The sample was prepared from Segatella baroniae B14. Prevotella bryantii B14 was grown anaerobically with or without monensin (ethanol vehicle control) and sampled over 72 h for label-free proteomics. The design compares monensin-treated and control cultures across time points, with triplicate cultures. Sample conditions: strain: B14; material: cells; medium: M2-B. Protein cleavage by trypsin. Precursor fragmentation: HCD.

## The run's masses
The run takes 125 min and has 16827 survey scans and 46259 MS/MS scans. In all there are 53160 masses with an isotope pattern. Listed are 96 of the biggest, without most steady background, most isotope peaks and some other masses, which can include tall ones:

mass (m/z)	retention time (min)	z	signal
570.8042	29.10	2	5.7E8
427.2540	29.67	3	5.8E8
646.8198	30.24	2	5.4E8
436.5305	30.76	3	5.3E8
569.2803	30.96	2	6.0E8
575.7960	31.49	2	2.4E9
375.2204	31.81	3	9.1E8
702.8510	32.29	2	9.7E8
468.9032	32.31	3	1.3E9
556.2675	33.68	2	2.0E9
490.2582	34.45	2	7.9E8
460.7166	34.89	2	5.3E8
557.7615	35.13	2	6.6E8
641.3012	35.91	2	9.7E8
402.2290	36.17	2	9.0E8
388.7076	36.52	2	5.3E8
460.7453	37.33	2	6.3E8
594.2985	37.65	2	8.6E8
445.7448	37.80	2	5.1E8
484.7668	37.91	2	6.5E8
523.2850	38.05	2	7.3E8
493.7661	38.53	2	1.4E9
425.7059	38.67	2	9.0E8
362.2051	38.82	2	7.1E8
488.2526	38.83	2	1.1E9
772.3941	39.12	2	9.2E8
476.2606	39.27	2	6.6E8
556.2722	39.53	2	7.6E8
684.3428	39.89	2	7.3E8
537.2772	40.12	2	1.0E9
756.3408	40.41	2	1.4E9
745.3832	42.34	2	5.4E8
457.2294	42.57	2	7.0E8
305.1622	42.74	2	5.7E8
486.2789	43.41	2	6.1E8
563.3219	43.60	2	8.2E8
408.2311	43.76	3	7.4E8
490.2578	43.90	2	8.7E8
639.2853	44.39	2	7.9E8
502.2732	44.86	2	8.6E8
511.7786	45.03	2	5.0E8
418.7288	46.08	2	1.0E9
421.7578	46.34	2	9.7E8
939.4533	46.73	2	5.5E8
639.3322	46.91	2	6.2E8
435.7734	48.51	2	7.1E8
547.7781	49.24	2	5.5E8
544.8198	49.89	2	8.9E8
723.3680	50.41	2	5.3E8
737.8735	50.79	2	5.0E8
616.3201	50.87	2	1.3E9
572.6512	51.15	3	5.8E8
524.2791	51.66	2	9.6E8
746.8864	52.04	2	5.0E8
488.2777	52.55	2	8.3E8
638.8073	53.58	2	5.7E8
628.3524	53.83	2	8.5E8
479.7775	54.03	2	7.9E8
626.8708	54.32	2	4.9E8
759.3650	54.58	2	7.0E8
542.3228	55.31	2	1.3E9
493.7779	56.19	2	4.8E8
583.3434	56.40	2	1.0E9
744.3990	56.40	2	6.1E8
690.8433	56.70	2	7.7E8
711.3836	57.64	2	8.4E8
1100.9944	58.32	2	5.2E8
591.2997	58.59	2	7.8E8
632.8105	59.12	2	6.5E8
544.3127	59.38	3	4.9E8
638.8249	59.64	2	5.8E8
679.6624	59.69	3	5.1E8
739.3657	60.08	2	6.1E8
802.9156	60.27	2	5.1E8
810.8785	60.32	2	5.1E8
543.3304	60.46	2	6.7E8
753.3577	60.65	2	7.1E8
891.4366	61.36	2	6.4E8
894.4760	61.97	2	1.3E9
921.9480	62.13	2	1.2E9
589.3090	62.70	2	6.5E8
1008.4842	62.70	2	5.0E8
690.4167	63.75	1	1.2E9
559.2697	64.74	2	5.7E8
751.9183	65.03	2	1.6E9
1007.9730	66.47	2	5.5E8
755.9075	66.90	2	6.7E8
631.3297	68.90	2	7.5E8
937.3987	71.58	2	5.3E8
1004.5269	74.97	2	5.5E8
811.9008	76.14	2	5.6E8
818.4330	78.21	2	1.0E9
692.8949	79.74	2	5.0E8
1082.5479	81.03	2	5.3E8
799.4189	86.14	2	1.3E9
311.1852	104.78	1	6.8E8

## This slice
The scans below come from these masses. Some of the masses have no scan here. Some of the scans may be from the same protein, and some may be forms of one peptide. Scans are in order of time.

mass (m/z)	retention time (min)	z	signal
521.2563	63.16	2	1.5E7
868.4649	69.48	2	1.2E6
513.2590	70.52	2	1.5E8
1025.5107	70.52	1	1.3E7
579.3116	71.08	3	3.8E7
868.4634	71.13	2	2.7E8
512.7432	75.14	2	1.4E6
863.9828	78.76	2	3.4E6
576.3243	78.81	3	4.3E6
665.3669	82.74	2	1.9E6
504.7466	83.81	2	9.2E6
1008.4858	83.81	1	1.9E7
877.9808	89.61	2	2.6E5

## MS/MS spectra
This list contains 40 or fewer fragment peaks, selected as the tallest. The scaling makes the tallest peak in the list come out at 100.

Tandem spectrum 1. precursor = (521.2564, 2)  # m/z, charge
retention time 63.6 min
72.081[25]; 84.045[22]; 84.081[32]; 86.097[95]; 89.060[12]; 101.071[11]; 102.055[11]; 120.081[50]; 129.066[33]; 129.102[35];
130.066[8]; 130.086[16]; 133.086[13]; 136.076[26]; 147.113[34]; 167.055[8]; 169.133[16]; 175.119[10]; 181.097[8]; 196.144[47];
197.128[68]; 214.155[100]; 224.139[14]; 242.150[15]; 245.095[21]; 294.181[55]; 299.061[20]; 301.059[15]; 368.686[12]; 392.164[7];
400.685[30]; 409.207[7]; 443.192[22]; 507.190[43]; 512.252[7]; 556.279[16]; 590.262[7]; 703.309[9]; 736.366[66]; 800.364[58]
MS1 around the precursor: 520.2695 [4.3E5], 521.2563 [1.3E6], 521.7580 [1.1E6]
Best match: QIPM[Oxidation]FDFK
Probability: 99%
Matched peaks: 84.045 is immonium Q-NH3 | 84.081 is immonium K-NH3 | 86.097 is immonium L/I | 101.071 is a1 | 120.081 is immonium F | 129.102 is y1-H2O | 130.086 is y1-NH3 | 147.113 is y1 | 214.155 is a2 | 224.139 is b2-H2O | 242.150 is b2 | 245.095 is internal-PM[Oxidation] | 294.181 is y2 | 368.686 is y6-CH4SO(2+) | 392.164 is internal-PM[Oxidation]F | 400.685 is y6(2+) | 409.207 is y3 | 507.190 is internal-PM[Oxidation]FD | 512.252 is precursor-H2O(2+) | 556.279 is y4 | 703.309 is y5 | 736.366 is y6-CH4SO | 800.364 is y6

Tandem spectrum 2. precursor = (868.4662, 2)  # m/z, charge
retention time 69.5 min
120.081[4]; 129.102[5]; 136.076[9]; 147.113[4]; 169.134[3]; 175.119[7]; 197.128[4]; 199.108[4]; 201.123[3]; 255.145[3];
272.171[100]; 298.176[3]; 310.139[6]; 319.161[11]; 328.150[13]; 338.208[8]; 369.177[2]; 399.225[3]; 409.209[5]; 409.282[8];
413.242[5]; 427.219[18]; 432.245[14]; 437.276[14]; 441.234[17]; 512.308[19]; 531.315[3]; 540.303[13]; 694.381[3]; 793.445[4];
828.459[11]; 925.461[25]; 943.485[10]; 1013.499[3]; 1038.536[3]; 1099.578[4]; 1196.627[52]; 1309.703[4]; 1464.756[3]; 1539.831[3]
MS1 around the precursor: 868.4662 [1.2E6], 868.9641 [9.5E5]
Best match: VPTELPGVDTNILDPR
Probability: 99%
Matched peaks: 169.134 is a2 | 175.119 is y1 | 197.128 is b2 | 199.108 is internal-PT | 255.145 is y2-NH3 | 272.171 is y2 | 298.176 is b3 | 310.139 is internal-PTE-H2O | 328.150 is internal-PTE | 369.177 is internal-PGVD | 399.225 is a4 | 409.209 is b4-H2O | 427.219 is b4 | 441.234 is internal-PTEL | 512.308 is a5 | 540.303 is b5 | 694.381 is b7 | 793.445 is b8 | 828.459 is y7 | 943.485 is y8 | 1099.578 is y10 | 1196.627 is y11 | 1309.703 is y12 | 1464.756 is b14

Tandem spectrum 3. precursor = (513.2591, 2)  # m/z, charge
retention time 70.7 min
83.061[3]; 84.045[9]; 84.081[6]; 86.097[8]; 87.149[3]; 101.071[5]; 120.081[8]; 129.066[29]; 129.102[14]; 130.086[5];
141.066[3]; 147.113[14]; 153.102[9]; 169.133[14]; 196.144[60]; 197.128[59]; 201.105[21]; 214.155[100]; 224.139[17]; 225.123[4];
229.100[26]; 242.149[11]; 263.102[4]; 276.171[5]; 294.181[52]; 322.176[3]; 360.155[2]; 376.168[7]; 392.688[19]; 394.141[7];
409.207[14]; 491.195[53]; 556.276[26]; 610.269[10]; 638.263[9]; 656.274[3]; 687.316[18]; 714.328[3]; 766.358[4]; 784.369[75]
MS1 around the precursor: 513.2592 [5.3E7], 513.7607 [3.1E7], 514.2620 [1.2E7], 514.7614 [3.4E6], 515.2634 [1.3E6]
Against scan 1, the neutral mass is about 15.99 Da lighter. The peaks in common include that scan's b2, y1, y2, y3 and y4. Moved by the same mass, divided by the ion's charge: that scan's y5 to 687.316, y6 to 784.369, y6(2+) to 392.688.
Best match: QIPMFDFK
Probability: 99%
Matched peaks: 84.045 is immonium Q-NH3 | 84.081 is immonium K-NH3 | 86.097 is immonium L/I | 101.071 is a1 | 120.081 is immonium F | 129.102 is y1-H2O | 130.086 is y1-NH3 | 147.113 is y1 | 201.105 is internal-PM-CO | 214.155 is a2 | 224.139 is b2-H2O | 225.123 is b2-NH3 | 229.100 is internal-PM | 242.149 is b2 | 263.102 is internal-FD | 276.171 is y2-H2O | 294.181 is y2 | 322.176 is b3-NH3 | 376.168 is internal-PMF | 392.688 is y6(2+) | 394.141 is internal-MFD | 409.207 is y3 | 491.195 is internal-PMFD | 556.276 is y4 | 638.263 is internal-PMFDF | 687.316 is y5 | 714.328 is b6-H2O | 766.358 is y6-H2O | 784.369 is y6

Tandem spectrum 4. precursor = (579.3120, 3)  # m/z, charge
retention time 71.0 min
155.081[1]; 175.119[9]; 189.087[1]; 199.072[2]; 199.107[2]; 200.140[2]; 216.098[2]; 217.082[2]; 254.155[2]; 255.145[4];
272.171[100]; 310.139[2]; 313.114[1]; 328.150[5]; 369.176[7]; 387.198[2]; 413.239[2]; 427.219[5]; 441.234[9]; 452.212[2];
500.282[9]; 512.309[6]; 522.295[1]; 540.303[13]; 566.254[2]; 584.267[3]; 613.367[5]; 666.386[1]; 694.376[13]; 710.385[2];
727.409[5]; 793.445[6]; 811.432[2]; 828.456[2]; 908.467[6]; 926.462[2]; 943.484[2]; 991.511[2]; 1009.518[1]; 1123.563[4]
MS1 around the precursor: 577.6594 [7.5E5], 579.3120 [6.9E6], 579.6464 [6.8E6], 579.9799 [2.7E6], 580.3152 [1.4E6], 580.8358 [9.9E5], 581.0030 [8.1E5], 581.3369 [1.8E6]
The same neutral mass as scan 2, in a different charge state. The peaks in common include scan 2's b4, b5, b7, b8, y1, y2, y7 and y8.
Best match: VPTELPGVDTNILDPR
Probability: 98%
Matched peaks: 155.081 is internal-PG | 175.119 is y1 | 189.087 is internal-DT-CO | 199.072 is internal-DT-H2O | 199.107 is internal-PT | 216.098 is internal-TN | 217.082 is internal-DT | 255.145 is y2-NH3 | 272.171 is y2 | 310.139 is internal-PTE-H2O | 328.150 is internal-PTE | 369.176 is internal-PGVD | 387.198 is y3 | 427.219 is b4 | 441.234 is internal-PTEL | 500.282 is y4 | 512.309 is a5 | 522.295 is b5-H2O | 540.303 is b5 | 584.267 is internal-PGVDTN | 613.367 is y5 | 666.386 is a7 | 694.376 is b7 | 710.385 is y6-NH3 | 727.409 is y6 | 793.445 is b8 | 811.432 is y7-NH3 | 828.456 is y7 | 908.467 is b9 | 926.462 is y8-NH3 | 943.484 is y8 | 991.511 is b10-H2O | 1009.518 is b10 | 1123.563 is b11

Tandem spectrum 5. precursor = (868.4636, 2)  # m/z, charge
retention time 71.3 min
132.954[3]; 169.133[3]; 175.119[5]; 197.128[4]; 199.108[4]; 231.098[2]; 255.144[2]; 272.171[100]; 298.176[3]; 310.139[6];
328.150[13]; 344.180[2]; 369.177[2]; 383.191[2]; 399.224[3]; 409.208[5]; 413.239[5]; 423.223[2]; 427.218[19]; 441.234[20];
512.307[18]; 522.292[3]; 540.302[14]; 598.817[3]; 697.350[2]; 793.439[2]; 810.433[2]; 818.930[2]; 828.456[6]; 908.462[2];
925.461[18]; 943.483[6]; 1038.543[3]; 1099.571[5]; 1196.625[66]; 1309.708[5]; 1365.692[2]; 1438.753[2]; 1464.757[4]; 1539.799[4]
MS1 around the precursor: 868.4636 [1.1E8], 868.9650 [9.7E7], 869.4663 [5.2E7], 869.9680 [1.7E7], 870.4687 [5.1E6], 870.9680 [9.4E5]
Same neutral mass as scan 4, at another charge and at about the same time. Shared peaks include scan 4's b4, b5, b8, y1, y2, y7 and y8.
Best match: VPTELPGVDTNILDPR
Probability: 99%
Matched peaks: 169.133 is a2 | 175.119 is y1 | 197.128 is b2 | 199.108 is internal-PT | 231.098 is internal-TE | 255.144 is y2-NH3 | 272.171 is y2 | 298.176 is b3 | 310.139 is internal-PTE-H2O | 328.150 is internal-PTE | 344.180 is internal-TEL | 369.177 is internal-PGVD | 399.224 is a4 | 409.208 is b4-H2O | 427.218 is b4 | 441.234 is internal-PTEL | 512.307 is a5 | 522.292 is b5-H2O | 540.302 is b5 | 598.817 is y11(2+) | 793.439 is b8 | 818.930 is y15(2+) | 828.456 is y7 | 943.483 is y8 | 1099.571 is y10 | 1196.625 is y11 | 1309.708 is y12 | 1438.753 is y13 | 1464.757 is b14 | 1539.799 is y14

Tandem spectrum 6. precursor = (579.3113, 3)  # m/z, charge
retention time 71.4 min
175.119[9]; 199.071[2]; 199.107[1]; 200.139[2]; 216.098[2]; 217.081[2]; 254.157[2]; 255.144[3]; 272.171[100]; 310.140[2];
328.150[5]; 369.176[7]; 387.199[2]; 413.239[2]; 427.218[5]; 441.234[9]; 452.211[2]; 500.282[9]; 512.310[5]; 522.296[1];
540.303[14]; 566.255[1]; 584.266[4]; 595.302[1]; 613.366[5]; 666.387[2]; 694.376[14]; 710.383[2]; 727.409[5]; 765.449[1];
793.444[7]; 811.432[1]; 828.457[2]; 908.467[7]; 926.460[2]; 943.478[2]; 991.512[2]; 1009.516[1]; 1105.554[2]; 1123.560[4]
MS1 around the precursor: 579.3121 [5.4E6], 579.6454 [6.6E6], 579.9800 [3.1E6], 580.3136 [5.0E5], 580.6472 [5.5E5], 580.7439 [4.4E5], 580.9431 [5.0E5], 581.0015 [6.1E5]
The same neutral mass as scan 5, in a different charge state and at about the same time. Recurring here: that scan's b4, b5, b8, y1, y2, y7 and y8.
Best match: VPTELPGVDTNILDPR
Probability: 98%
Matched peaks: 175.119 is y1 | 199.071 is internal-DT-H2O | 199.107 is internal-PT | 216.098 is internal-TN | 217.081 is internal-DT | 255.144 is y2-NH3 | 272.171 is y2 | 310.140 is internal-PTE-H2O | 328.150 is internal-PTE | 369.176 is internal-PGVD | 387.199 is y3 | 427.218 is b4 | 441.234 is internal-PTEL | 500.282 is y4 | 512.310 is a5 | 522.296 is b5-H2O | 540.303 is b5 | 584.266 is internal-PGVDTN | 613.366 is y5 | 694.376 is b7 | 710.383 is y6-NH3 | 727.409 is y6 | 765.449 is a8 | 793.444 is b8 | 811.432 is y7-NH3 | 828.457 is y7 | 908.467 is b9 | 926.460 is y8-NH3 | 943.478 is y8 | 991.512 is b10-H2O | 1009.516 is b10 | 1105.554 is b11-H2O | 1123.560 is b11

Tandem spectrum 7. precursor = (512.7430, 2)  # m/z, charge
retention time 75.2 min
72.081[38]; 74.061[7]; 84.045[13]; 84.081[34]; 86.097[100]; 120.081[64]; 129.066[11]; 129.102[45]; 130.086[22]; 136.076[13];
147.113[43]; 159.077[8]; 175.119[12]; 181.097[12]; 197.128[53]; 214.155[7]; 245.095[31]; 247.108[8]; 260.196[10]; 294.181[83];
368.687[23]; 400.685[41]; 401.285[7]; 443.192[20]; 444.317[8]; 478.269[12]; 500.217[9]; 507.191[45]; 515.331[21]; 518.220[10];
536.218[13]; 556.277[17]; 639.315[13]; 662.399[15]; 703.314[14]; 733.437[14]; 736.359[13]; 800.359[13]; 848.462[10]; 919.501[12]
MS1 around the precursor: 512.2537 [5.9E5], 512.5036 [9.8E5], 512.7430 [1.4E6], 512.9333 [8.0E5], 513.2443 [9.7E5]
Against scan 1, this peptide measures about 17.03 Da lighter. Recurring here: that scan's y1, y2, y4, y5, y6 and y6(2+).
Best match: [Gln->pyro-Glu]-QIPM[Oxidation]FDFK
Probability: 99%
Matched peaks: 84.045 is a1 | 84.081 is immonium K-NH3 | 86.097 is immonium L/I | 120.081 is immonium F | 129.102 is y1-H2O | 130.086 is y1-NH3 | 147.113 is y1 | 197.128 is a2 | 245.095 is internal-PM[Oxidation] | 294.181 is y2 | 368.687 is y6-CH4SO(2+) | 400.685 is y6(2+) | 507.191 is internal-PM[Oxidation]FD | 556.277 is y4 | 639.315 is y5-CH4SO | 703.314 is y5 | 800.359 is y6

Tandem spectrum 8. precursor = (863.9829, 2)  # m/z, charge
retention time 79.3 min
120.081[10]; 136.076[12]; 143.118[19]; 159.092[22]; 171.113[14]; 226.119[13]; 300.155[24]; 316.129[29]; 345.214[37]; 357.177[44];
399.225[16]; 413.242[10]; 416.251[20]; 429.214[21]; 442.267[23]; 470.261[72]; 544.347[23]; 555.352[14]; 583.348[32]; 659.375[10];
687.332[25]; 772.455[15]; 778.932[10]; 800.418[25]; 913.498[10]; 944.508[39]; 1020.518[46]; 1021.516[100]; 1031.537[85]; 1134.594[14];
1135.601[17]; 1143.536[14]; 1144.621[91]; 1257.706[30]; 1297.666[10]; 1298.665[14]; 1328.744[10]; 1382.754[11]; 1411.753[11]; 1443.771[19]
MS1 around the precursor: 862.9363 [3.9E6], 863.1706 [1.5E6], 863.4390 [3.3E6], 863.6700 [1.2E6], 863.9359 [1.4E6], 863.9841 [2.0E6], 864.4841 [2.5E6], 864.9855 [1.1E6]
Best match: GIIDAILSGDIDKAPTK
Probability: 99%
Matched peaks: 143.118 is a2 | 171.113 is b2 | 300.155 is internal-IDA | 345.214 is y3 | 399.225 is b4 | 413.242 is internal-IIDA | 416.251 is y4 | 442.267 is a5 | 470.261 is b5 | 544.347 is y5 | 555.352 is a6 | 583.348 is b6 | 659.375 is y6 | 772.455 is y7 | 778.932 is y15(2+) | 944.508 is y9 | 1031.537 is y10 | 1144.621 is y11 | 1257.706 is y12 | 1328.744 is y13 | 1382.754 is b14 | 1443.771 is y14

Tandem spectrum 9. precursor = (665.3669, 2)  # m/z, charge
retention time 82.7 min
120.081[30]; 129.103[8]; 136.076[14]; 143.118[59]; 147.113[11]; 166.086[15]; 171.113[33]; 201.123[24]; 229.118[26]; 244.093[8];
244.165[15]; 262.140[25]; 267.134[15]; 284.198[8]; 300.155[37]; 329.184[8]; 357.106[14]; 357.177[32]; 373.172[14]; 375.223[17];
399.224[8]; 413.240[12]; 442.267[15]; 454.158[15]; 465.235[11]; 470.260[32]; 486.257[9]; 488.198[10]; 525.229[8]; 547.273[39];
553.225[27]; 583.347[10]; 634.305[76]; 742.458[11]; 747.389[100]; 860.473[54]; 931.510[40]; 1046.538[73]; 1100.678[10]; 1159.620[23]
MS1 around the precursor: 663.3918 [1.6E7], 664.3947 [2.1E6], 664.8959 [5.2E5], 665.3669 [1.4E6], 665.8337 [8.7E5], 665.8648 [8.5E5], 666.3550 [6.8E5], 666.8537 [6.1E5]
Against scan 8, the neutral mass is about 397.23 Da lighter. Recurring here: scan 8's b2, b4, b5 and b6. Moved by the same mass: that scan's y5 to 147.113 (y1 here), y6 to 262.140 (y2 here), y7 to 375.223 (y3 here), y9 to 547.273 (y5 here), y10 to 634.305 (y6 here).
Best match: GIIDAILSGDIDK
Probability: 99%
Matched peaks: 129.103 is y1-H2O | 143.118 is a2 | 147.113 is y1 | 171.113 is b2 | 201.123 is internal-LS | 229.118 is internal-ID | 262.140 is y2 | 284.198 is b3 | 300.155 is internal-IDA | 373.172 is internal-LSGD | 375.223 is y3 | 399.224 is b4 | 413.240 is internal-IIDA | 442.267 is a5 | 470.260 is b5 | 547.273 is y5 | 583.347 is b6 | 634.305 is y6 | 747.389 is y7 | 860.473 is y8 | 931.510 is y9 | 1046.538 is y10 | 1159.620 is y11

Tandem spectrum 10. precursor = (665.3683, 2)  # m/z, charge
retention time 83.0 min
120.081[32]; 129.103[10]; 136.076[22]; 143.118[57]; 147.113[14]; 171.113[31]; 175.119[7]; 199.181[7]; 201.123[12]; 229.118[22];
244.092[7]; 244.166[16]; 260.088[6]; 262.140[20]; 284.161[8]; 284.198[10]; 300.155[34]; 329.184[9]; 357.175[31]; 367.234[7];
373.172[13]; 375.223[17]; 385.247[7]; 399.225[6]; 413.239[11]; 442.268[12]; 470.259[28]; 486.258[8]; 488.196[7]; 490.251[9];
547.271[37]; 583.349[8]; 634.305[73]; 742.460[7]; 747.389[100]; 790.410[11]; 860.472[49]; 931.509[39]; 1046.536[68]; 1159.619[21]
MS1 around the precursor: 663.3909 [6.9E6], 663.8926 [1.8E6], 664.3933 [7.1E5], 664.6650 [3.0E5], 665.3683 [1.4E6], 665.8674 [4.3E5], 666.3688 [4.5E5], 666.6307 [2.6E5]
Same precursor as scan 9 and at about the same time. The peaks in common include that scan's y3, y5, y6, y7, y8, y9, y10 and y11.
Best match: GIIDAILSGDIDK
Probability: 99%
Matched peaks: 129.103 is y1-H2O | 143.118 is a2 | 147.113 is y1 | 171.113 is b2 | 201.123 is internal-LS | 229.118 is internal-ID | 260.088 is internal-SGD | 262.140 is y2 | 284.198 is b3 | 300.155 is internal-IDA | 373.172 is internal-LSGD | 375.223 is y3 | 385.247 is internal-AILS | 399.225 is b4 | 413.239 is internal-IIDA | 442.268 is a5 | 470.259 is b5 | 490.251 is y4 | 547.271 is y5 | 583.349 is b6 | 634.305 is y6 | 747.389 is y7 | 860.472 is y8 | 931.509 is y9 | 1046.536 is y10 | 1159.619 is y11

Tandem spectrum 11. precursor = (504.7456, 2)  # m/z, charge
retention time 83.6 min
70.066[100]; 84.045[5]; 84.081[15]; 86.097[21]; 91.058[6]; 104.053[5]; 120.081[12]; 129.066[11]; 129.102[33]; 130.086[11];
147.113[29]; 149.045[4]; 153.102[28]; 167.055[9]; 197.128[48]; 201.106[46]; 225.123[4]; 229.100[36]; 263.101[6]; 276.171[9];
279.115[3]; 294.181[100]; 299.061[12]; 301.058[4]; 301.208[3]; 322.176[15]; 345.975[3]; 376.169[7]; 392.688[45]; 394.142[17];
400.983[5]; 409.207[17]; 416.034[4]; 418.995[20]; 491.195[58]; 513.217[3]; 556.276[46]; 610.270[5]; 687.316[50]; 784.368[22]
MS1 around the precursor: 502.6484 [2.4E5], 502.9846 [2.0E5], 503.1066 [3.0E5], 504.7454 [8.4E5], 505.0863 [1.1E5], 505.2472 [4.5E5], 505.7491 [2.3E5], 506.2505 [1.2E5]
Against scan 7, the neutral mass is about 15.99 Da lighter. Recurring here: that scan's y1, y2 and y4. Moved by the same mass, divided by the ion's charge: scan 7's y5 to 687.316, y6 to 784.368, y6(2+) to 392.688.
Best match: [Gln->pyro-Glu]-QIPMFDFK
Probability: 99%
Matched peaks: 70.066 is immonium P | 84.045 is a1 | 84.081 is immonium K-NH3 | 86.097 is immonium L/I | 104.053 is immonium M | 120.081 is immonium F | 129.102 is y1-H2O | 130.086 is y1-NH3 | 147.113 is y1 | 197.128 is a2 | 201.106 is internal-PM-CO | 225.123 is b2 | 229.100 is internal-PM | 263.101 is internal-FD | 276.171 is y2-H2O | 279.115 is internal-MF | 294.181 is y2 | 322.176 is b3 | 376.169 is internal-PMF | 392.688 is y6(2+) | 394.142 is internal-MFD | 409.207 is y3 | 491.195 is internal-PMFD | 556.276 is y4 | 687.316 is y5 | 784.368 is y6

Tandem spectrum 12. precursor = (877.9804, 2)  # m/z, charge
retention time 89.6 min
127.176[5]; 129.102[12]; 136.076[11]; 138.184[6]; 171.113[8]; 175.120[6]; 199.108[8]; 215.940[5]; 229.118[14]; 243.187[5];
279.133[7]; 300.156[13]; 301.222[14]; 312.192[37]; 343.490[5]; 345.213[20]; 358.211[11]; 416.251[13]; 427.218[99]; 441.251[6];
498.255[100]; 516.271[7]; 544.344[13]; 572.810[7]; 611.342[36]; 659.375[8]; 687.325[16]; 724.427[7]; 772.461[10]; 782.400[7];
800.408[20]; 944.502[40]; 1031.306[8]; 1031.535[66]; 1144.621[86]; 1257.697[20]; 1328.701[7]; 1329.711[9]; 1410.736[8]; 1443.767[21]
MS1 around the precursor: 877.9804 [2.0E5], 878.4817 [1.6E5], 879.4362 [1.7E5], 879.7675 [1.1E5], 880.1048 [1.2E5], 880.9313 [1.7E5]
Against scan 8, the neutral mass is about 28.00 Da heavier. Recurring here: scan 8's y5, y6, y7, y9, y10, y11, y12 and y14. Shifted by that mass: that scan's b2 to 199.108, b4 to 427.218, b5 to 498.255, b6 to 611.342, b14 to 1410.736.
Best match: [Formyl]-GIIDAILSGDIDKAPTK
Probability: 90%
Matched peaks: 129.102 is y1-H2O | 171.113 is a2 | 199.108 is b2 | 229.118 is internal-ID | 300.156 is internal-IDA | 312.192 is b3 | 345.213 is y3 | 416.251 is y4 | 427.218 is b4 | 498.255 is b5 | 516.271 is y10(2+) | 544.344 is y5 | 572.810 is y11(2+) | 611.342 is b6 | 659.375 is y6 | 724.427 is b7 | 772.461 is y7 | 944.502 is y9 | 1031.535 is y10 | 1144.621 is y11 | 1257.697 is y12 | 1410.736 is b14 | 1443.767 is y14

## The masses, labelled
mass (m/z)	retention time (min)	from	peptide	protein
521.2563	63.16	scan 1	QIPM[Oxidation]FDFK	pckA
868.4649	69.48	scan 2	VPTELPGVDTNILDPR	pckA
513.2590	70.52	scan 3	QIPMFDFK	pckA
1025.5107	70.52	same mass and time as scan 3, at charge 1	QIPMFDFK	pckA
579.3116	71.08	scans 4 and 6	VPTELPGVDTNILDPR	pckA
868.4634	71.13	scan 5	VPTELPGVDTNILDPR	pckA
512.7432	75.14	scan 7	[Gln->pyro-Glu]-QIPM[Oxidation]FDFK	pckA
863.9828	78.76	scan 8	GIIDAILSGDIDKAPTK	pckA
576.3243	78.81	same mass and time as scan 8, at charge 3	GIIDAILSGDIDKAPTK	pckA
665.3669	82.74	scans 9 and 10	GIIDAILSGDIDK	pckA
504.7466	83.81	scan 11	[Gln->pyro-Glu]-QIPMFDFK	pckA
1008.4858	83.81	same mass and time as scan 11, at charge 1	[Gln->pyro-Glu]-QIPMFDFK	pckA
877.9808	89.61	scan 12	[Formyl]-GIIDAILSGDIDKAPTK	pckA

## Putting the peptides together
- Scans 1, 2, 3, 4, 5, 6, 7, 8, 9, 10, 11 and 12: 4 peptides of Phosphoenolpyruvate carboxykinase (ATP) (pckA, D8DZS4, Segatella baroniae). These scans cover residues 453-493 of its 536 residues.